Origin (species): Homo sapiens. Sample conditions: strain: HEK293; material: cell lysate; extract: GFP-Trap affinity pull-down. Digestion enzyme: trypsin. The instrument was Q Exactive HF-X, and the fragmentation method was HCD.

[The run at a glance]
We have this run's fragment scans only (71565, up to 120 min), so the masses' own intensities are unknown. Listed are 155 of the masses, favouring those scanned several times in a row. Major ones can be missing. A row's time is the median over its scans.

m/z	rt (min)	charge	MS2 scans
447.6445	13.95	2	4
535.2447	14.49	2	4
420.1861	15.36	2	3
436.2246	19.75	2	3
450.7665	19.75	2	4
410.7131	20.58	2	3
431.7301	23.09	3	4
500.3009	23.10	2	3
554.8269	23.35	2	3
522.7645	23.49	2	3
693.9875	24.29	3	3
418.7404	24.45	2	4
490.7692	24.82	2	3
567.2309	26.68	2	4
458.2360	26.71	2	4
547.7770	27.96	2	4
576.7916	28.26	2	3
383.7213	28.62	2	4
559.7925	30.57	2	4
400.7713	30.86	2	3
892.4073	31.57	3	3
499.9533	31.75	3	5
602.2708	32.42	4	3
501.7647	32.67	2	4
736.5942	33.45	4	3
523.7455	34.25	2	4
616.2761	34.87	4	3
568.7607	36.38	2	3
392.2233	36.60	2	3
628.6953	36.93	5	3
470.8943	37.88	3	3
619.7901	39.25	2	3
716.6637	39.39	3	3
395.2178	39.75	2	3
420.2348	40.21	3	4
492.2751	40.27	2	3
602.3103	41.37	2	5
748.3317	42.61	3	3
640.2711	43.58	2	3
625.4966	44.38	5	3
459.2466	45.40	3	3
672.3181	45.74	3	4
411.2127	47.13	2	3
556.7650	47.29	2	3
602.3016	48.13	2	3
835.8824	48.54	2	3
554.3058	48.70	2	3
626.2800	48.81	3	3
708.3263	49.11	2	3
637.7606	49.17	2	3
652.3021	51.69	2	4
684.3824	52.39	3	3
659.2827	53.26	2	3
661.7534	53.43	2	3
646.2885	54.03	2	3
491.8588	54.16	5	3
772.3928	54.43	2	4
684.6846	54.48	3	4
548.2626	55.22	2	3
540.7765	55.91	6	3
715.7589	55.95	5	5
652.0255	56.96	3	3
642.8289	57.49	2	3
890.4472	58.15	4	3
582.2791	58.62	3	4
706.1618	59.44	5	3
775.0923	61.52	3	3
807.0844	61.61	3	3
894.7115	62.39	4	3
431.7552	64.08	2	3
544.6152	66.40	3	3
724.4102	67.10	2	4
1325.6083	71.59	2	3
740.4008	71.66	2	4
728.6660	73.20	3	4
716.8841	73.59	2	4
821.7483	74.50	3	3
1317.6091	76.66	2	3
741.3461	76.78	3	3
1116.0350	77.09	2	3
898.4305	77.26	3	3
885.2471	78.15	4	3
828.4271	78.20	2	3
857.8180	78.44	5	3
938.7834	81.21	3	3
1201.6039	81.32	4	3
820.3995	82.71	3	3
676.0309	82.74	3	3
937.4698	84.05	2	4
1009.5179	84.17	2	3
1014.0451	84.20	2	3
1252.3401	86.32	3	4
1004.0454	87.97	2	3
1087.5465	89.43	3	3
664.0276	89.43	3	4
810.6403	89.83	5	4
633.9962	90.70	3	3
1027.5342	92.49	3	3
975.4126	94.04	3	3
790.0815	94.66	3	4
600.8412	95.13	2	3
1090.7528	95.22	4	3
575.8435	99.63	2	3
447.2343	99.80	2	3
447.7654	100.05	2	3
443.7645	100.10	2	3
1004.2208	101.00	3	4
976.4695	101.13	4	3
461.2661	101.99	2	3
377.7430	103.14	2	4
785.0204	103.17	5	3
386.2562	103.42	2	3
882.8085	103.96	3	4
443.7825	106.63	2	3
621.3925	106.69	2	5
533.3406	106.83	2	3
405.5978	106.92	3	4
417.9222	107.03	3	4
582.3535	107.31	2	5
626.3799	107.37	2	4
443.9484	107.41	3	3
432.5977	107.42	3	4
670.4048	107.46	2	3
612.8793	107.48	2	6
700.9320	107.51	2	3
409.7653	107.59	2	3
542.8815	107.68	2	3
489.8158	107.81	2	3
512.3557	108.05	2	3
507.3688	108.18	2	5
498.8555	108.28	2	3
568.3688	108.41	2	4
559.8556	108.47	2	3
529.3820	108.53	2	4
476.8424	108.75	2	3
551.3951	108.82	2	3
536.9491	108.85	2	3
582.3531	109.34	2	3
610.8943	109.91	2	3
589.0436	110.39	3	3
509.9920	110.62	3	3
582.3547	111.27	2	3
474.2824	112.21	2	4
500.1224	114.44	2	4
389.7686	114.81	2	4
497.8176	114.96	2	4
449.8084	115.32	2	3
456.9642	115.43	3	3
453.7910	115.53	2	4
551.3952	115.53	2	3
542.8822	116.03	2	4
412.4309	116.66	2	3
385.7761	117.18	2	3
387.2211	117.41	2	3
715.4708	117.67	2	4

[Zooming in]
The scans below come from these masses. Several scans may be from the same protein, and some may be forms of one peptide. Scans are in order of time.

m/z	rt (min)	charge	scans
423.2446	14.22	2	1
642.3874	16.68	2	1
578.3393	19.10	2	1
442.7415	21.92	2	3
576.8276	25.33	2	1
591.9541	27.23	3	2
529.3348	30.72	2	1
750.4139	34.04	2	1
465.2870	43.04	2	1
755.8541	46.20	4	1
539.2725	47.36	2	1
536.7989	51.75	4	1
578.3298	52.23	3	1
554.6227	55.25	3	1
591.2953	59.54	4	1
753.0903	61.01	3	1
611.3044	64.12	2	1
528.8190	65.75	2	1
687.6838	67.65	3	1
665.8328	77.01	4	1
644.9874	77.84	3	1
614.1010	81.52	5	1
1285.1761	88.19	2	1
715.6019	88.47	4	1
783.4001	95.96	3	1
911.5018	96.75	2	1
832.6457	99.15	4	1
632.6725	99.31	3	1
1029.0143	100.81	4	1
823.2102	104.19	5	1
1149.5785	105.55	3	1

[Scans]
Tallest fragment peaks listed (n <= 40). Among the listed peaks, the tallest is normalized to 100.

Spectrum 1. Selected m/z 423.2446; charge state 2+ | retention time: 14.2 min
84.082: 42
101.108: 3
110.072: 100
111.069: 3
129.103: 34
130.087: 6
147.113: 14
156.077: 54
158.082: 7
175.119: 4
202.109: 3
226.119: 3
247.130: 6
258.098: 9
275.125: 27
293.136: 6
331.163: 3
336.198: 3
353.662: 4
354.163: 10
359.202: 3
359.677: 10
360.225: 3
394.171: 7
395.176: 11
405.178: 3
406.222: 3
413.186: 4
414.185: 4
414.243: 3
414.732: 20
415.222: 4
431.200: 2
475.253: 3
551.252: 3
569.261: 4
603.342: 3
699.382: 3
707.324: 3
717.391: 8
Best match: KNKDNVK
Confidence in the match: confident
Protein: Large ribosomal subunit protein eL38 (RPL38, P63173)
Assigned peaks: 84.082 imm K-NH3 | 101.108 a1 | 129.103 y1-H2O | 130.087 y1-NH3 | 147.113 y1 | 226.119 b2-NH3 | 359.202 y6++ | 360.225 y3 | 414.243 prec-H2O++ | 414.732 prec-NH3++ | 475.253 y4 | 603.342 y5 | 699.382 b6 | 717.391 y6

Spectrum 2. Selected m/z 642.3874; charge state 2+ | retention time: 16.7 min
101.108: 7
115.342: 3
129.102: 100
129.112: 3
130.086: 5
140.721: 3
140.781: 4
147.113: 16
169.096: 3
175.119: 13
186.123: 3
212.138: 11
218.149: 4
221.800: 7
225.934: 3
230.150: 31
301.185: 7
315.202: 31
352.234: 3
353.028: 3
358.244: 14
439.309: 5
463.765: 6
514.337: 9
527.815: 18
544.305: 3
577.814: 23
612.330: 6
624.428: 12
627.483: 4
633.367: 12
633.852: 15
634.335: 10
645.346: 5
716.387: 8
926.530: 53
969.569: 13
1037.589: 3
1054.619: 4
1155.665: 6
Best match: KTKPLATTQPAK
Confidence in the match: confident
Protein: Microtubule-associated protein 4 (MAP4, P27816)
Assigned peaks: 101.108 a1 | 129.102 y1-H2O | 130.086 y1-NH3 | 147.113 y1 | 169.096 int. PA | 212.138 b2-H2O | 218.149 y2 | 230.150 b2 | 315.202 y3 | 358.244 b3 | 463.765 y9++ | 527.815 y10++ | 544.305 y5 | 612.330 int. PLATTQ | 645.346 y6 | 716.387 y7 | 926.530 y9 | 969.569 b9 | 1037.589 y10-NH3 | 1054.619 y10 | 1155.665 y11

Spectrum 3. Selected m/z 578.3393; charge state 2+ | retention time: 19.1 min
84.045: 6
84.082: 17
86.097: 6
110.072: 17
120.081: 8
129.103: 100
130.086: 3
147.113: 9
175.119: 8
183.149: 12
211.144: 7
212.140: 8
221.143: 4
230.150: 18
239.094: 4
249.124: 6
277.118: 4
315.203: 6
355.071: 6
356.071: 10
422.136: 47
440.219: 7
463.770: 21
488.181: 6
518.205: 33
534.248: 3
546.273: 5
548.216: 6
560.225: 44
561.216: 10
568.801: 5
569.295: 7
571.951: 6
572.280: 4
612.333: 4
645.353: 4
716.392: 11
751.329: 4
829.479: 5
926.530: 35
Relative to scan 2, this peptide measures about 128.10 Da lighter. Recurring here: that scan's y1, y3, y6, y7, y9 and y9++. Shifted by that mass: scan 2's b3 to 230.150 (b2 here).
Best match: TKPLATTQPAK
Confidence in the match: confident
Protein: Microtubule-associated protein 4 (MAP4, P27816)
Assigned peaks: 84.045 imm Q-NH3 | 84.082 imm K-NH3 | 86.097 imm L/I | 129.103 y1-H2O | 130.086 y1-NH3 | 147.113 y1 | 212.140 b2-H2O | 230.150 b2 | 315.203 y3 | 463.770 y9++ | 612.333 int. PLATTQ | 645.353 y6 | 716.392 y7 | 829.479 y8 | 926.530 y9

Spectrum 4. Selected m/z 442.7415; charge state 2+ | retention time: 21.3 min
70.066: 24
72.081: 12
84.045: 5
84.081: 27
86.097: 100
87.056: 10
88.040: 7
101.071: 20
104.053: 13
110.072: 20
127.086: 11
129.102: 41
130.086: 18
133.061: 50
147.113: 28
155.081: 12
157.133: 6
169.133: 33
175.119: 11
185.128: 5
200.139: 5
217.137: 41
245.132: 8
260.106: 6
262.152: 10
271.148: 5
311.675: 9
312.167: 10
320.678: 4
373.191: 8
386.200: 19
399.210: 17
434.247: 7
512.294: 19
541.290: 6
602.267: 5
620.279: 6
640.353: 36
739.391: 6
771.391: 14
Best match: IMQIHSR
Confidence in the match: confident
Protein: 26S proteasome regulatory subunit 6A (PSMC3, P17980)
Assigned peaks: 84.045 imm Q-NH3 | 86.097 imm L/I | 101.071 imm Q | 104.053 imm M | 110.072 imm H | 175.119 y1 | 217.137 a2 | 245.132 b2 | 260.106 int. MQ | 262.152 y2 | 311.675 y5-H2O++ | 312.167 b5++ | 320.678 y5++ | 373.191 b3 | 386.200 y6++ | 399.210 y3 | 512.294 y4 | 640.353 y5 | 771.391 y6

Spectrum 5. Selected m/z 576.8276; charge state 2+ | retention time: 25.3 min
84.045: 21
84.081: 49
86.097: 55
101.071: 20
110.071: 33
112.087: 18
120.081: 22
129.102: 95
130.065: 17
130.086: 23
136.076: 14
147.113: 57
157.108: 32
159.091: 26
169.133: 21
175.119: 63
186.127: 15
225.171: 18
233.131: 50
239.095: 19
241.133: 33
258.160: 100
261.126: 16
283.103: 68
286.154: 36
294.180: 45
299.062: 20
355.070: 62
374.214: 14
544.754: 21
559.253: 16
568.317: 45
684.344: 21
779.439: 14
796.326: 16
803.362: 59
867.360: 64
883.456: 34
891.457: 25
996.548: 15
Best match: RIPVSPEQAR
Confidence in the match: probable
Protein: Actin-related protein 8 (ACTR8, Q9H981)
Assigned peaks: 84.045 imm E-H2O | 86.097 imm L/I | 101.071 imm Q | 112.087 imm R-NH3 | 157.108 y1-H2O | 175.119 y1 | 374.214 y3 | 568.317 prec-NH3++ | 779.439 b7 | 883.456 y8 | 996.548 y9

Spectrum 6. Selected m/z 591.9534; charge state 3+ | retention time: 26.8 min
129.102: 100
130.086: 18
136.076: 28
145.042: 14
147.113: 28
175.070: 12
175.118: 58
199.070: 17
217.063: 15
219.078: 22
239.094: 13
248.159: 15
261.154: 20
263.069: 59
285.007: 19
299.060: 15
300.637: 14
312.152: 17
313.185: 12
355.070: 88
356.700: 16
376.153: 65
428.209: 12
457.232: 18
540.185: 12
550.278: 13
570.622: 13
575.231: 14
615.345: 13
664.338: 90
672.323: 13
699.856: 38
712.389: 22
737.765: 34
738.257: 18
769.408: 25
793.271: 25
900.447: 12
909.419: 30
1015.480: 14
Best match: M[Oxidation]DLAPSKDMGPPKENK
Confidence in the match: confident
Protein: Microtubule-associated protein 4 (MAP4, P27816)
Assigned peaks: 129.102 y1-H2O | 130.086 y1-NH3 | 147.113 y1 | 199.070 b2-CH4SO | 261.154 y2 | 263.069 b2 | 312.152 b3-CH4SO | 313.185 int. PSK | 356.700 y6++ | 376.153 b3 | 428.209 int. PSKD | 570.622 prec-CH4SO+++ | 615.345 y5 | 664.338 y12++ | 699.856 y13++ | 712.389 y6 | 769.408 y7 | 900.447 y8 | 1015.480 y9

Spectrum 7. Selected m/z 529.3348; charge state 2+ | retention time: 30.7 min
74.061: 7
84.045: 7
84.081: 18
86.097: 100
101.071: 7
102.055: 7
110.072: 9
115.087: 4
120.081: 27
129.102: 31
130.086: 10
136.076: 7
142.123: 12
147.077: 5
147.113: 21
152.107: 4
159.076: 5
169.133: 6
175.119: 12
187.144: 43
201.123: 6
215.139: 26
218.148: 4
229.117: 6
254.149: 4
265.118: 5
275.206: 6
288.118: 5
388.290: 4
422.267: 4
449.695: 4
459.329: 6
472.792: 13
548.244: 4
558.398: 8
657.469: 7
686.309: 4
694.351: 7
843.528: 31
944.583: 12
Best match: LTGEVVALKK
Confidence in the match: confident
Protein: Cyclin-dependent kinase 2 (CDK2, P24941)
Assigned peaks: 74.061 imm T | 84.045 imm E-H2O | 84.081 imm K-NH3 | 86.097 imm L/I | 102.055 imm E | 129.102 y1-H2O | 130.086 y1-NH3 | 147.113 y1 | 159.076 int. TG | 187.144 a2 | 201.123 int. EV-CO | 215.139 b2 | 229.117 int. EV | 254.149 b3-H2O | 275.206 y2 | 288.118 int. TGE | 388.290 y3 | 422.267 y8++ | 459.329 y4 | 472.792 y9++ | 558.398 y5 | 657.469 y6 | 843.528 y8 | 944.583 y9

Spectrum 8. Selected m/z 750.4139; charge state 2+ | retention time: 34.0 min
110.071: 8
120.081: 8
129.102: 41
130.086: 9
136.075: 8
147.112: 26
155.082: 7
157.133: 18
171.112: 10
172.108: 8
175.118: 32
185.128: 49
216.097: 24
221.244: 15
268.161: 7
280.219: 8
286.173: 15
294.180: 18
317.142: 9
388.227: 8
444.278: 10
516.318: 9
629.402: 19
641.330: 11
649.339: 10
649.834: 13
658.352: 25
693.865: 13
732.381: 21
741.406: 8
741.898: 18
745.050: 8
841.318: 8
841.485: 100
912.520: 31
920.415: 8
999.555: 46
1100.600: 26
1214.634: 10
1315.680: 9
Best match: LATNTSAPDLKNVR
Confidence in the match: confident
Protein: Microtubule-associated protein 4 (MAP4, P27816)
Assigned peaks: 157.133 a2 | 175.118 y1 | 185.128 b2 | 216.097 int. TN | 268.161 b3-H2O | 286.173 b3 | 317.142 int. TNT | 388.227 y3 | 516.318 y4 | 629.402 y5 | 641.330 b7-H2O | 649.339 y12-H2O++ | 649.834 y12-NH3++ | 658.352 y12++ | 693.865 y13++ | 741.406 prec-H2O++ | 741.898 prec-NH3++ | 841.485 y7 | 912.520 y8 | 999.555 y9 | 1100.600 y10 | 1214.634 y11 | 1315.680 y12

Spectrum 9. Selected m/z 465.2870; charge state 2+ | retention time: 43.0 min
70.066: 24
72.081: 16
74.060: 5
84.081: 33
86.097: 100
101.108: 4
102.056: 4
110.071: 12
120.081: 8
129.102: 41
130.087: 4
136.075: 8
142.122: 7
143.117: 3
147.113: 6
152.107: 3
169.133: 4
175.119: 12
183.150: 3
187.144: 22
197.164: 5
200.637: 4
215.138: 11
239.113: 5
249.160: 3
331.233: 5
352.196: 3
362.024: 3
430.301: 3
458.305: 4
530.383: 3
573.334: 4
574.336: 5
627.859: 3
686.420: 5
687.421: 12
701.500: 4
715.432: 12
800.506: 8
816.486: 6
Relative to scan 7, this peptide measures about 128.10 Da lighter. The peaks in common include scan 7's b2 and y1. Shifted by that mass: scan 7's y4 to 331.233 (y3 here), y5 to 430.301 (y4 here), y8 to 715.432 (y7 here), y9 to 816.486 (y8 here).
Best match: LTGEVVALK
Confidence in the match: confident
Protein: Cyclin-dependent kinase 2 (CDK2, P24941)
Assigned peaks: 72.081 imm V | 74.060 imm T | 84.081 imm K-NH3 | 86.097 imm L/I | 101.108 imm K | 102.056 imm E | 129.102 y1-H2O | 130.087 y1-NH3 | 147.113 y1 | 187.144 a2 | 215.138 b2 | 331.233 y3 | 430.301 y4 | 715.432 y7 | 816.486 y8

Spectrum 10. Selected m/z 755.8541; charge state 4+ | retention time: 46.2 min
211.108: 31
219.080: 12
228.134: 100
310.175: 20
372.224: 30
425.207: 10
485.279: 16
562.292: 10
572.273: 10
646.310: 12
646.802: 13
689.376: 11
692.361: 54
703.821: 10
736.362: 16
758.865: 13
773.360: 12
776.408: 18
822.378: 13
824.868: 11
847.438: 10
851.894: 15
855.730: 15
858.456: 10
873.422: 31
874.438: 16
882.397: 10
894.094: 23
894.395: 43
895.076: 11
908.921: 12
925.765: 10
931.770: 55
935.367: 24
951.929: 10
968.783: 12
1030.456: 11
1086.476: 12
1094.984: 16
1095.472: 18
Best match: VQIDTFKENENGEYTEHLHSASCQIK
Confidence in the match: probable
Protein: Alpha-globin transcription factor CP2 (TFCP2, Q12800)
Assigned peaks: 211.108 b2-NH3 | 228.134 b2 | 562.292 y10++ | 736.362 y7 | 758.865 y13++ | 851.894 y15++ | 855.730 y22+++ | 873.422 y8 | 908.921 y16++ | 931.770 y24+++ | 1030.456 y18++ | 1086.476 y19-NH3++ | 1094.984 y19++

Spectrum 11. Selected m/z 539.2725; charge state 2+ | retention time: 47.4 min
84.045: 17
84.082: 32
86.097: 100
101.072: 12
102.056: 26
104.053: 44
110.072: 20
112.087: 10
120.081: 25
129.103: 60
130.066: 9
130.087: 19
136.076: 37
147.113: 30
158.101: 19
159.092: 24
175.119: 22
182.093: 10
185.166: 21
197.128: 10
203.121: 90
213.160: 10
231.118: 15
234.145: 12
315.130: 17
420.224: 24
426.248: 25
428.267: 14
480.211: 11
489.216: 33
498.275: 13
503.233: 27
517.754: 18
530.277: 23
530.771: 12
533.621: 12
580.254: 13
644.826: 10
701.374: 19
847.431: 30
Best match: MVDQAIWSK
Confidence in the match: confident
Protein: Actin-related protein 8 (ACTR8, Q9H981)
Assigned peaks: 84.045 imm Q-NH3 | 84.082 imm K-NH3 | 86.097 imm L/I | 101.072 imm Q | 104.053 imm M | 129.103 y1-H2O | 130.087 y1-NH3 | 147.113 y1 | 159.092 imm W | 203.121 a2 | 231.118 b2 | 234.145 y2 | 315.130 int. DQA | 420.224 y3 | 847.431 y7

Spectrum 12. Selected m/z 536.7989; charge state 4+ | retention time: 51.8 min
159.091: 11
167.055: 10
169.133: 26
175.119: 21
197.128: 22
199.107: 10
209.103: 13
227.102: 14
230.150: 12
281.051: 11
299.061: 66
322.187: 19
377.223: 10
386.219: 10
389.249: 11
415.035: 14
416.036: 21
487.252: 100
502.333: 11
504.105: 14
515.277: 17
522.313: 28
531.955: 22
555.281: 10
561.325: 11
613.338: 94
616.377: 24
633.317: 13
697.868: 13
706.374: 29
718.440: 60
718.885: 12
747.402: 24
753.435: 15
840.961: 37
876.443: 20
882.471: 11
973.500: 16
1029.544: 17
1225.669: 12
Best match: AALAHPFFQDVTKPVPHLR
Confidence in the match: probable
Protein: Cyclin-dependent kinase 2 (CDK2, P24941)
Assigned peaks: 175.119 y1 | 522.313 y4 | 561.325 b6 | 718.440 y6 | 840.961 y14++

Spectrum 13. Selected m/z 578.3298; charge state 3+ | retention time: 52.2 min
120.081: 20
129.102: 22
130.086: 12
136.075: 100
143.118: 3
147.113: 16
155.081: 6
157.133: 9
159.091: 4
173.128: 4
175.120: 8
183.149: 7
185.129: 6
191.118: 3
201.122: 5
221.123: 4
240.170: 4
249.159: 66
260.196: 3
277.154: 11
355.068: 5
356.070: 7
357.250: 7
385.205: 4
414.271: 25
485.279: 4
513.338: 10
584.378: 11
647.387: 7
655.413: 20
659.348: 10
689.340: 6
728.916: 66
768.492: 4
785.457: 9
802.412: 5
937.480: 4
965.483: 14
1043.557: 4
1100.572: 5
Best match: YIYNRSPAIAAVGPIK
Confidence in the match: confident
Protein: Mitochondrial-processing peptidase subunit beta (PMPCB, O75439)
Assigned peaks: 129.102 y1-H2O | 130.086 y1-NH3 | 136.075 imm Y | 147.113 y1 | 155.081 int. GP | 157.133 int. AI-CO | 185.129 int. AI | 249.159 a2 | 260.196 y2 | 277.154 b2 | 357.250 y3 | 414.271 y4 | 513.338 y5 | 584.378 y6 | 647.387 y13++ | 655.413 y7 | 728.916 y14++ | 768.492 y8 | 785.457 y15++ | 965.483 b8

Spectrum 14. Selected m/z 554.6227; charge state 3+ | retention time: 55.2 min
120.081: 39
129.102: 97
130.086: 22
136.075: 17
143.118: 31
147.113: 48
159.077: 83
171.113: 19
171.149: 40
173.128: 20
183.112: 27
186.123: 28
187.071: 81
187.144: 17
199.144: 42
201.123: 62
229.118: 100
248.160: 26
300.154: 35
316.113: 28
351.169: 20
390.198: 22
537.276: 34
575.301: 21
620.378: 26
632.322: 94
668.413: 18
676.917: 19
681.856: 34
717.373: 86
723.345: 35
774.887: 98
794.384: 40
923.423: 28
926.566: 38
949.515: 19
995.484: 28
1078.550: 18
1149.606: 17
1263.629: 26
Best match: IDAVNAETIREVCTK
Confidence in the match: confident
Protein: Mitochondrial-processing peptidase subunit beta (PMPCB, O75439)
Assigned peaks: 129.102 y1-H2O | 130.086 y1-NH3 | 143.118 int. AV-CO | 147.113 y1 | 159.077 int. DA-CO | 171.113 int. AV | 187.071 int. DA | 201.123 a2 | 229.118 b2 | 248.160 y2 | 300.154 b3 | 351.169 y3 | 575.301 y10++ | 632.322 y11++ | 681.856 y12++ | 717.373 y13++ | 774.887 y14++ | 949.515 y8 | 1078.550 y9 | 1263.629 y11

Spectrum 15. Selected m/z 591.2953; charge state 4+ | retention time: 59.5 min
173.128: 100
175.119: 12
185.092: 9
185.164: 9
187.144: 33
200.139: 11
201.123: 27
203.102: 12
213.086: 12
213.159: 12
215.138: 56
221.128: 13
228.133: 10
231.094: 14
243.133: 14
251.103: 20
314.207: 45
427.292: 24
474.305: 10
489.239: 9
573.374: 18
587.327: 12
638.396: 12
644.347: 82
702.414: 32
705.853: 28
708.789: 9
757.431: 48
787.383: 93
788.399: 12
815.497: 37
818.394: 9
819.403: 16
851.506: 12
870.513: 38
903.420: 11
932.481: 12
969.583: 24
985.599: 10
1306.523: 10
Best match: GATELTHEDYMEGILEVQAKK
Confidence in the match: probable
Protein: 26S proteasome regulatory subunit 6A (PSMC3, P17980)
Assigned peaks: 474.305 y4 | 573.374 y5 | 702.414 y6 | 708.789 b13-H2O++ | 815.497 y7 | 818.394 y14-NH3++ | 985.599 y9

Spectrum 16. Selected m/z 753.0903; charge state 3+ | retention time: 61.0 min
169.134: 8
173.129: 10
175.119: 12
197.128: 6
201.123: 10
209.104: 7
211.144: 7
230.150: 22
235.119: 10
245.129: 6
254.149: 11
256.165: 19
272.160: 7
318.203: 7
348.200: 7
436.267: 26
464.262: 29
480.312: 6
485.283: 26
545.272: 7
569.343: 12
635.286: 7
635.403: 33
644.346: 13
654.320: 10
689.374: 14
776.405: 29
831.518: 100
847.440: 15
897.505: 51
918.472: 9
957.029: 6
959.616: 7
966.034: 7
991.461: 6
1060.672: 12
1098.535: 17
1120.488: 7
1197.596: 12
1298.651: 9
Relative to scan 12, the neutral mass is about 113.08 Da heavier. Moved by the same mass, divided by the ion's charge: scan 12's y4 to 635.403 (y5 here), y6 to 831.518 (y7 here), y14++ to 897.505 (y15++ here).
Best match: AALAHPFFQDVTKPVPHLRL
Confidence in the match: probable
Protein: Cyclin-dependent kinase 2 (CDK2, P24941)
Assigned peaks: 169.134 int. PV-CO | 173.129 int. VT-CO | 197.128 int. PV | 201.123 int. VT | 209.104 int. AH | 230.150 int. TK | 235.119 int. HP | 245.129 int. PF | 256.165 b3 | 318.203 y5++ | 348.200 int. PHL | 436.267 a5 | 464.262 b5 | 480.312 y8++ | 635.286 int. PFFQD | 635.403 y5 | 831.518 y7 | 897.505 y15++ | 957.029 y16-H2O++ | 959.616 y8 | 966.034 y16++ | 1098.535 b10 | 1197.596 b11 | 1298.651 b12

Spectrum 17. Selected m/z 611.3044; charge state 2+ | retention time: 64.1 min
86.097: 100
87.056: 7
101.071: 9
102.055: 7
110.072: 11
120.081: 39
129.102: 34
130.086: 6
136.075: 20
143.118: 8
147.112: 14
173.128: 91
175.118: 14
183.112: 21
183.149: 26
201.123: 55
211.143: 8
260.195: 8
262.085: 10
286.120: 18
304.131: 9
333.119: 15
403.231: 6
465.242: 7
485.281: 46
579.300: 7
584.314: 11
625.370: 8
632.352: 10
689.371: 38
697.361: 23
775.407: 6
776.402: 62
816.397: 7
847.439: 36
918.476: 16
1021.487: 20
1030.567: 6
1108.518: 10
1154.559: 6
Best match: NM[Oxidation]LATPIM[Oxidation]NGK
Confidence in the match: possible
Protein: Rod cGMP-specific 3',5'-cyclic phosphodiesterase subunit beta (PDE6B, P35913), if the peptide is right
Assigned peaks: 86.097 imm L/I | 87.056 a1 | 129.102 y1-H2O | 130.086 y1-NH3 | 147.112 y1 | 262.085 b2 | 579.300 prec-CH4SO++ | 776.402 y7 | 847.439 y8

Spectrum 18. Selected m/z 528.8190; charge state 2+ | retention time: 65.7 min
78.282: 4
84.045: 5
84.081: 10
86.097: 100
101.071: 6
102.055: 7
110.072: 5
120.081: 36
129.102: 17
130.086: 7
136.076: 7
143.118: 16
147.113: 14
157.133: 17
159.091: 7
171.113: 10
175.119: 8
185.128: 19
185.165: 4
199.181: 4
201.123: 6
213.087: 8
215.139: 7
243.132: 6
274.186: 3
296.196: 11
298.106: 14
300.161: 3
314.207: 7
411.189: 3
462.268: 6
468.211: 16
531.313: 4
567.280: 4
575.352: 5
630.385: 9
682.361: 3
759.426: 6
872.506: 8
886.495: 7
Best match: ALIEWIRR
Confidence in the match: probable
Protein: Carboxypeptidase D (CPD, O75976)
Assigned peaks: 84.045 imm E-H2O | 86.097 imm L/I | 102.055 imm E | 157.133 a2 | 159.091 imm W | 175.119 y1 | 185.128 b2 | 630.385 y4 | 759.426 y5 | 872.506 y6

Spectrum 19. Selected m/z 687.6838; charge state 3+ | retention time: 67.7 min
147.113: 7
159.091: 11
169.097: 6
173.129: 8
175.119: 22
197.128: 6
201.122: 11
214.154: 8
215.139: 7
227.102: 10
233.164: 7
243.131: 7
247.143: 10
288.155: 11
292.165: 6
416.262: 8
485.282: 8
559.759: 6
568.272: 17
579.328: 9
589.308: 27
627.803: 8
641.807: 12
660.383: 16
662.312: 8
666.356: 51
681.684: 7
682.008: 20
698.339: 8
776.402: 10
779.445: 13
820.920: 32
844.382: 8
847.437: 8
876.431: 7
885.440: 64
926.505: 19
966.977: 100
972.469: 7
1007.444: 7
Best match: KYEGGRELSDFISYLQR
Confidence in the match: confident
Protein: Protein disulfide-isomerase A3 (PDIA3, P30101)
Assigned peaks: 173.129 int. LS-CO | 175.119 y1 | 201.122 int. LS | 215.139 int. EL-CO | 243.131 int. EL | 292.165 b2 | 416.262 y3 | 559.759 b10-NH3++ | 568.272 b10++ | 579.328 y4 | 641.807 b11++ | 666.356 y5 | 681.684 prec-H2O+++ | 682.008 prec-NH3+++ | 698.339 b12++ | 779.445 y6 | 820.920 y14++ | 876.431 y15-H2O++ | 885.440 y15++ | 926.505 y7 | 966.977 y16++

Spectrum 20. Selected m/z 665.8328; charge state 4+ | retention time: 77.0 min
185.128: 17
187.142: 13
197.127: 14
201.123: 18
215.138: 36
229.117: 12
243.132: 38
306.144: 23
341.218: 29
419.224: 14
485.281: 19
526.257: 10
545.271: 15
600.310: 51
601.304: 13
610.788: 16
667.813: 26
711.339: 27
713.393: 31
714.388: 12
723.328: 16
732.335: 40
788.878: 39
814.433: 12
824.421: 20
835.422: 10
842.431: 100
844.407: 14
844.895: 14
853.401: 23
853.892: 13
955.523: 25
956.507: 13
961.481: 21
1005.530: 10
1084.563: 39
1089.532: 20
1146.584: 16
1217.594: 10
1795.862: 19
Best match: RSQLDLELEIENMGAHLNAYTSR
Confidence in the match: confident
Protein: Mitochondrial-processing peptidase subunit beta (PMPCB, O75439)
Assigned peaks: 201.123 int. LD-CO | 215.138 int. LE-CO | 229.117 int. LD | 243.132 int. LE | 485.281 b4 | 526.257 y4 | 545.271 y10++ | 600.310 b5 | 610.788 y11++ | 667.813 y12++ | 711.339 y6 | 713.393 b6 | 723.328 y13-H2O++ | 732.335 y13++ | 788.878 y14++ | 814.433 a7 | 824.421 y7 | 842.431 b7 | 844.407 y15-H2O++ | 844.895 y15-NH3++ | 853.401 y15++ | 955.523 b8 | 961.481 y8 | 1084.563 b9 | 1089.532 y10

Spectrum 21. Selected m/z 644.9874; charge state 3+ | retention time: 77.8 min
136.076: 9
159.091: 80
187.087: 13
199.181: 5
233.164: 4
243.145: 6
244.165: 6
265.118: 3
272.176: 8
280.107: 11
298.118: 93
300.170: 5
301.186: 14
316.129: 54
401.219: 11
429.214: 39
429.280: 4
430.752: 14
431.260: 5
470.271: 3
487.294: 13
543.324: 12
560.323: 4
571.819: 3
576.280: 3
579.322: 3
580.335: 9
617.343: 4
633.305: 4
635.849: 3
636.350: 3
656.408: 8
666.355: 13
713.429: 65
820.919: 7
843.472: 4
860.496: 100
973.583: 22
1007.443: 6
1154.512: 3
Against scan 19, this peptide measures about 128.09 Da lighter. Recurring here: scan 19's y4, y5 and y14++.
Best match: YEGGRELSDFISYLQR
Confidence in the match: probable
Protein: Protein disulfide-isomerase A3 (PDIA3, P30101)
Assigned peaks: 136.076 imm Y | 265.118 a2 | 579.322 y4 | 666.355 y5 | 820.919 y14++ | 1007.443 b9 | 1154.512 b10

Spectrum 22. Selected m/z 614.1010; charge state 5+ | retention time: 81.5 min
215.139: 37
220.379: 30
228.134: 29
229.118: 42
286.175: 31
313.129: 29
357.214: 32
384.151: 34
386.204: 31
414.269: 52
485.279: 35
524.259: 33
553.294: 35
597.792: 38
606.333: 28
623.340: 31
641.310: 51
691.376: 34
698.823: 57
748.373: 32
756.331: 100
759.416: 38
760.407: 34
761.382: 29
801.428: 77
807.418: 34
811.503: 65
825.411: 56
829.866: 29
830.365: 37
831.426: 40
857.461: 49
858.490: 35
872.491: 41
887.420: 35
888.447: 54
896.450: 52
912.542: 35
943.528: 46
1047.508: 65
Best match: KFISDKDASIVGFFDDSFSEAHSEFLK
Confidence in the match: probable
Protein: Protein disulfide-isomerase A3 (PDIA3, P30101)
Assigned peaks: 357.214 int. SIVG | 524.259 y9++ | 553.294 b10++ | 597.792 y10++ | 623.340 y5 | 641.310 y11++ | 698.823 y12++ | 756.331 y13++ | 760.407 y6 | 829.866 y14++ | 830.365 y14++ 13C | 831.426 y7 | 887.420 b24+++ | 888.447 b8-NH3 | 1047.508 y9

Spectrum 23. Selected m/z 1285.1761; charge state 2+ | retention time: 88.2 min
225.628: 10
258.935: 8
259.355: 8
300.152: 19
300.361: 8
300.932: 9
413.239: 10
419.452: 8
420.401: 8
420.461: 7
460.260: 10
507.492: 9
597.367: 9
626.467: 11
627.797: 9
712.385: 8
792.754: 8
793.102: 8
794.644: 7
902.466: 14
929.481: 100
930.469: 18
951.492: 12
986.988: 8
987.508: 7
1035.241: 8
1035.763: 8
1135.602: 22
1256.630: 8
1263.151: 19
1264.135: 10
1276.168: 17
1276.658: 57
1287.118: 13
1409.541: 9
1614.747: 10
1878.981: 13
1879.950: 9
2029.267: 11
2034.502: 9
Best match: AVEILADIIQNSTLGEAEIERER
Confidence in the match: probable
Protein: Mitochondrial-processing peptidase subunit beta (PMPCB, O75439)
Assigned peaks: 300.152 b3 | 413.239 b4 | 460.260 y3 | 597.367 b6 | 712.385 b7 | 902.466 y7 | 929.481 y16++ | 986.988 y17++ | 1135.602 y20++ | 1276.168 prec-H2O++ | 1276.658 prec-NH3++ | 1614.747 y14-NH3

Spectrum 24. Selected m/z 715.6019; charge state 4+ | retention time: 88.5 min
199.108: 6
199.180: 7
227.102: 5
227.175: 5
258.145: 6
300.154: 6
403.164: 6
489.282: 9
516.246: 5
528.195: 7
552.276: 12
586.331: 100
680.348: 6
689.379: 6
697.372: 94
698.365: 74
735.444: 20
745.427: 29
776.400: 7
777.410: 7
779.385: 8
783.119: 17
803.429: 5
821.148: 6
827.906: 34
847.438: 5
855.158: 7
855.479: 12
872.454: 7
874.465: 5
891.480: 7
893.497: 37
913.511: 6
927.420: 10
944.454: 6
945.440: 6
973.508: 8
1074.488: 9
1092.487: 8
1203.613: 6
Best match: EADLSWKDFLPEGEDVHNFLLEQK
Confidence in the match: possible
Protein: Eukaryotic translation initiation factor 4 gamma 3 (EIF4G3, O43432), if the peptide is right
Assigned peaks: 258.145 y2-NH3 | 552.276 y14+++ | 779.385 y13++ | 827.906 y14++ | 874.465 y7-NH3 | 891.480 y7 | 927.420 b8-H2O | 945.440 b8 | 1074.488 b9-H2O | 1092.487 b9
Further peaks fit a co-eluting peptide: M[Oxidation]LLDPMGGIVMTNDGNAILR, charge 3, m/z 716.36; its peaks: 872.454 y8 | 944.454 b9 | 973.508 y9 | 1203.613 y11

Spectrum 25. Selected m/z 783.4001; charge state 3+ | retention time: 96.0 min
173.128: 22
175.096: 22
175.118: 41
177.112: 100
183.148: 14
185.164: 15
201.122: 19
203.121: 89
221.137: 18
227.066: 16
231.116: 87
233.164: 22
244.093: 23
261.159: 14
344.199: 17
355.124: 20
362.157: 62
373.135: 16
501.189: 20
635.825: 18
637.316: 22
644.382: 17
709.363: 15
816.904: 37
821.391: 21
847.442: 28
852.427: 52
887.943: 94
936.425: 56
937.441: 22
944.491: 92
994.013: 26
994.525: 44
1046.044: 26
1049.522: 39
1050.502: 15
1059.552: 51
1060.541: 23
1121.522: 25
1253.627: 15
Best match: MVMVLAATNFPWDIDEALRR
Confidence in the match: confident
Protein: Katanin p60 ATPase-containing subunit A1 (KATNA1, O75449) (or a close relative)
Assigned peaks: 175.118 y1 | 203.121 a2 | 231.116 b2 | 344.199 int. MVL | 362.157 b3 | 635.825 y10++ | 644.382 y5 | 709.363 y11++ | 816.904 y13++ | 852.427 y14++ | 887.943 y15++ | 944.491 y16++ | 994.013 y17++ | 1059.552 y18++ | 1060.541 b10-H2O | 1253.627 y10-NH3

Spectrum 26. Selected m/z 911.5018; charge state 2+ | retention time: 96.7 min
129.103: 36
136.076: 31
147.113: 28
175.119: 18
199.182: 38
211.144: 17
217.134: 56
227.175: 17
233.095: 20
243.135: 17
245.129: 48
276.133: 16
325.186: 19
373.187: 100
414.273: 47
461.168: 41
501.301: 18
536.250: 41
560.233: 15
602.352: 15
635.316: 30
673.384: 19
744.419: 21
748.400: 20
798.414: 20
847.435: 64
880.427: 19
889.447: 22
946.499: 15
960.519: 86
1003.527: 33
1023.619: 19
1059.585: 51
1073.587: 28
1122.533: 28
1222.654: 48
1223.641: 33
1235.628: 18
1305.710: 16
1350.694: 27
Best match: ILPFQYVLCAATSPAVK isolated at M+1
Confidence in the match: confident
Protein: Alpha-globin transcription factor CP2 (TFCP2, Q12800)
Assigned peaks: 129.103 y1-H2O | 136.076 imm Y | 147.113 y1 | 199.182 a2 | 211.144 int. LP | 217.134 int. PF-CO | 227.175 b2 | 245.129 int. PF | 276.133 int. FQ | 373.187 int. PFQ | 414.273 y4 | 501.301 y5 | 536.250 int. PFQY | 602.352 y6 | 635.316 int. PFQYV | 673.384 y7 | 744.419 y8 | 748.400 int. PFQYVL | 847.435 y9 | 960.519 y10 | 1059.585 y11 | 1222.654 y12 | 1350.694 y13

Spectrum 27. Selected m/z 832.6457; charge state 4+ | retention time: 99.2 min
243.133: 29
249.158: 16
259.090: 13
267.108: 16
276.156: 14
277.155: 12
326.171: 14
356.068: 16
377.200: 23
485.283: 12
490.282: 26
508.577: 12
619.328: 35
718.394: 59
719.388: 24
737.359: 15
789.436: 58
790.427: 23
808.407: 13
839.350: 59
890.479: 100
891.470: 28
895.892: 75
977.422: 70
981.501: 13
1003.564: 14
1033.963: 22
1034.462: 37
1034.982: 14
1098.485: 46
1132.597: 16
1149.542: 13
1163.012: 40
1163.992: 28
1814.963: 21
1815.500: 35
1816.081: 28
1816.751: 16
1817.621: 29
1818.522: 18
Best match: HEDGDSNGTFFVYHAIYLEELTAVELTEK
Confidence in the match: confident
Protein: Alpha-globin transcription factor CP2 (TFCP2, Q12800)
Assigned peaks: 243.133 int. LE | 249.158 int. IY-CO | 259.090 int. EE | 267.108 b2 | 276.156 y2 | 277.155 int. IY | 377.200 y3 | 490.282 y4 | 619.328 y5 | 718.394 y6 | 737.359 y26++++ | 789.436 y7 | 839.350 b15++ | 890.479 y8 | 895.892 b16++ | 977.422 b17++ | 1003.564 y9 | 1033.963 b18++ | 1034.462 b18++ 13C | 1098.485 b19++ | 1132.597 y10 | 1163.012 b20++

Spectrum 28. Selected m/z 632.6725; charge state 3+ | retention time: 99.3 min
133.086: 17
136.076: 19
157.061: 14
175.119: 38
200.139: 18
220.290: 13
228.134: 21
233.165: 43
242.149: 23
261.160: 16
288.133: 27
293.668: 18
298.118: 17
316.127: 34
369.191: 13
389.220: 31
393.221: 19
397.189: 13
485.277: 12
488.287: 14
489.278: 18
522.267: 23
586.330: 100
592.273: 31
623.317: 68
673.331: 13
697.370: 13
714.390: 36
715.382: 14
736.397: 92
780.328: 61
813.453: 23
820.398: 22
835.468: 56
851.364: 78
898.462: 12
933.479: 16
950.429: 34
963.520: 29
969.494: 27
Best match: FIQVCTQLQVLTEAFR
Confidence in the match: confident
Protein: Peflin (PEF1, Q9UBV8)
Assigned peaks: 175.119 y1 | 233.165 a2 | 261.160 b2 | 389.220 b3 | 393.221 y3 | 488.287 b4 | 522.267 y4 | 623.317 y5 | 736.397 y6 | 820.398 b7 | 835.468 y7 | 933.479 b8 | 963.520 y8

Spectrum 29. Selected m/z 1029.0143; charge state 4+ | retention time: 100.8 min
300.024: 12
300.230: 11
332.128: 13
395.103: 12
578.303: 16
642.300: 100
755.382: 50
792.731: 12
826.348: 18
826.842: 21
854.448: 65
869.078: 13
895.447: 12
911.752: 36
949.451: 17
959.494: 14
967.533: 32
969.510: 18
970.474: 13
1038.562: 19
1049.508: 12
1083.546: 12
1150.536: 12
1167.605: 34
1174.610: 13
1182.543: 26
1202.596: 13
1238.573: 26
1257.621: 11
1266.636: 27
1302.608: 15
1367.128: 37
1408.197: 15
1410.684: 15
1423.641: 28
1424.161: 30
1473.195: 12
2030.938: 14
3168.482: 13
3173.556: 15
Best match: AMEVDERPTEQYSDIGGLDKQIQELVEAIVLPM[Oxidation]NHK isolated at M+1
Confidence in the match: probable
Protein: 26S proteasome regulatory subunit 6A (PSMC3, P17980)
Assigned peaks: 332.128 b3 | 578.303 y5-CH4SO | 642.300 y5 | 755.382 y6 | 826.348 b14++ | 854.448 y7 | 911.752 b24+++ | 949.451 b25+++ | 967.533 y8 | 1038.562 y9 | 1167.605 y10 | 1238.573 b22++ | 1302.608 b23++ | 1367.128 b24++ | 1473.195 b26++

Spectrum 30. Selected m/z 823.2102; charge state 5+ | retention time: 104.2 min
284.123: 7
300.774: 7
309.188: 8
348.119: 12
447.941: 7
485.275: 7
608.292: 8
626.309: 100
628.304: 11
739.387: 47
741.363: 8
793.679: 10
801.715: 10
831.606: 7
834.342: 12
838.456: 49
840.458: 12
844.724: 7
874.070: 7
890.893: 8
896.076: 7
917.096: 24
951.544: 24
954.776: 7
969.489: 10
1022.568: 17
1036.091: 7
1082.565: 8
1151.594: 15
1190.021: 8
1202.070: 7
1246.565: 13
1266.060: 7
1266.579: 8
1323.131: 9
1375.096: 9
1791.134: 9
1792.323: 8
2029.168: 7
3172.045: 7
Best match: AM[Oxidation]EVDERPTEQYSDIGGLDKQIQELVEAIVLPMNHK
Confidence in the match: probable
Protein: 26S proteasome regulatory subunit 6A (PSMC3, P17980)
Assigned peaks: 284.123 b3-CH4SO | 348.119 b3 | 626.309 y5 | 739.387 y6 | 793.679 b21+++ | 834.342 b14++ | 838.456 y7 | 874.070 b23+++ | 890.893 b15++ | 917.096 b24+++ | 951.544 y8 | 954.776 b25+++ | 1022.568 y9 | 1151.594 y10 | 1190.021 b21++ | 1246.565 b22++

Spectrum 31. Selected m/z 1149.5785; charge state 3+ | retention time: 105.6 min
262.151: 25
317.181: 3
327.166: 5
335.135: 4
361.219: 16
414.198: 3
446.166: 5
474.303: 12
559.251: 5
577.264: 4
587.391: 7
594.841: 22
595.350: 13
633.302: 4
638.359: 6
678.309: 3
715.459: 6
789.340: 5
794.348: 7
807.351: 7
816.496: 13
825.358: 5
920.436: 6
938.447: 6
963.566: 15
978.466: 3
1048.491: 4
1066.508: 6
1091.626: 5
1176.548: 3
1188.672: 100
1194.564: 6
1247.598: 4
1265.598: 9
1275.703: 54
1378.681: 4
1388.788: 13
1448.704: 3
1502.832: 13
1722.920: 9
Best match: SGSISYTELQQALSQMGYNLSPQFTQLLVSR
Confidence in the match: confident
Protein: Peflin (PEF1, Q9UBV8)
Assigned peaks: 262.151 y2 | 327.166 b4-H2O | 335.135 int. GYN | 361.219 y3 | 414.198 b5-H2O | 474.303 y4 | 577.264 b6-H2O | 587.391 y5 | 594.841 y10++ | 638.359 y11++ | 678.309 b7-H2O | 807.351 b8-H2O | 816.496 y7 | 825.358 b8 | 920.436 b9-H2O | 938.447 b9 | 963.566 y8 | 1048.491 b10-H2O | 1066.508 b10 | 1091.626 y9 | 1176.548 b11-H2O | 1188.672 y10 | 1194.564 b11 | 1247.598 b12-H2O | 1265.598 b12 | 1275.703 y11 | 1378.681 b13 | 1388.788 y12 | 1448.704 b14-NH3 | 1502.832 y13 | 1722.920 y15

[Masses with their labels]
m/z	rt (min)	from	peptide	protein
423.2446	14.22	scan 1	KNKDNVK	RPL38
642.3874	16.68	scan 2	KTKPLATTQPAK	MAP4
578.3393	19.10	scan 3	TKPLATTQPAK	MAP4
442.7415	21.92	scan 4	IMQIHSR	PSMC3
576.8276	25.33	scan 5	RIPVSPEQAR	ACTR8
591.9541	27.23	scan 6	M[Oxidation]DLAPSKDMGPPKENK	MAP4
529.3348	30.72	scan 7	LTGEVVALKK	CDK2
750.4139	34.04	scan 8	LATNTSAPDLKNVR	MAP4
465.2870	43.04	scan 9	LTGEVVALK	CDK2
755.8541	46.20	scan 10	VQIDTFKENENGEYTEHLHSASCQIK	TFCP2
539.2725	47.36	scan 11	MVDQAIWSK	ACTR8
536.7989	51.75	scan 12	AALAHPFFQDVTKPVPHLR	CDK2
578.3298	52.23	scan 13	YIYNRSPAIAAVGPIK	PMPCB
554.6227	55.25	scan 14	IDAVNAETIREVCTK	PMPCB
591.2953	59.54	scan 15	GATELTHEDYMEGILEVQAKK	PSMC3
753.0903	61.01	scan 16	AALAHPFFQDVTKPVPHLRL	CDK2
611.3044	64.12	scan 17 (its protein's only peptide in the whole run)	NM[Oxidation]LATPIM[Oxidation]NGK (uncertain)	PDE6B, if the peptide is right (rests on one peptide)
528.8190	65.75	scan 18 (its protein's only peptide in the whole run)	ALIEWIRR	CPD (rests on one peptide)
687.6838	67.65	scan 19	KYEGGRELSDFISYLQR	PDIA3
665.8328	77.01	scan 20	RSQLDLELEIENMGAHLNAYTSR	PMPCB
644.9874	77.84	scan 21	YEGGRELSDFISYLQR	PDIA3
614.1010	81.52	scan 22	KFISDKDASIVGFFDDSFSEAHSEFLK	PDIA3
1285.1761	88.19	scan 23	AVEILADIIQNSTLGEAEIERER	PMPCB
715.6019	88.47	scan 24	EADLSWKDFLPEGEDVHNFLLEQK (uncertain)	EIF4G3, if the peptide is right
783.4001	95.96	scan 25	MVMVLAATNFPWDIDEALRR	KATNA1 (or a close relative)
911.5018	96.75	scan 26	ILPFQYVLCAATSPAVK isolated at M+1	TFCP2
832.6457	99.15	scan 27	HEDGDSNGTFFVYHAIYLEELTAVELTEK	TFCP2
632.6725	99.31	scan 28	FIQVCTQLQVLTEAFR	PEF1
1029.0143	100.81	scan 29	AMEVDERPTEQYSDIGGLDKQIQELVEAIVLPM[Oxidation]NHK isolated at M+1	PSMC3
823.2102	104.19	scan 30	AM[Oxidation]EVDERPTEQYSDIGGLDKQIQELVEAIVLPMNHK	PSMC3
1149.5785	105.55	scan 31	SGSISYTELQQALSQMGYNLSPQFTQLLVSR	PEF1

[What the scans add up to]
- Scans 2, 3, 6 and 8: 4 peptides of Microtubule-associated protein 4 (MAP4, P27816). These scans cover residues 362-377, 700-711 and 923-936 of its 1152 residues.
- Scans 4, 15, 29 and 30: 3 peptides of 26S proteasome regulatory subunit 6A (PSMC3, P17980). These scans cover residues 174-209, 365-371 and 411-431 of its 439 residues.
- Scans 5 and 11: 2 peptides of Actin-related protein 8 (ACTR8, Q9H981). These scans cover residues 112-120 and 128-137 of its 624 residues.
- Scans 7, 9, 12 and 16: 4 peptides of Cyclin-dependent kinase 2 (CDK2, P24941). These scans cover residues 25-34 and 279-298 of its 298 residues.
- Scans 10, 26 and 27: 3 peptides of Alpha-globin transcription factor CP2 (TFCP2, Q12800). These scans cover residues 64-80, 211-236 and 415-443 of its 502 residues.
- Scans 13, 14, 20 and 23: 4 peptides of Mitochondrial-processing peptidase subunit beta (PMPCB, O75439). These scans cover residues 114-136, 153-175 and 442-472 of its 489 residues.
- Scans 19, 21 and 22: 3 peptides of Protein disulfide-isomerase A3 (PDIA3, P30101). These scans cover residues 147-173 and 466-482 of its 505 residues.
- Scans 28 and 31: 2 peptides of Peflin (PEF1, Q9UBV8). These scans cover residues 198-228 and 243-258 of its 284 residues.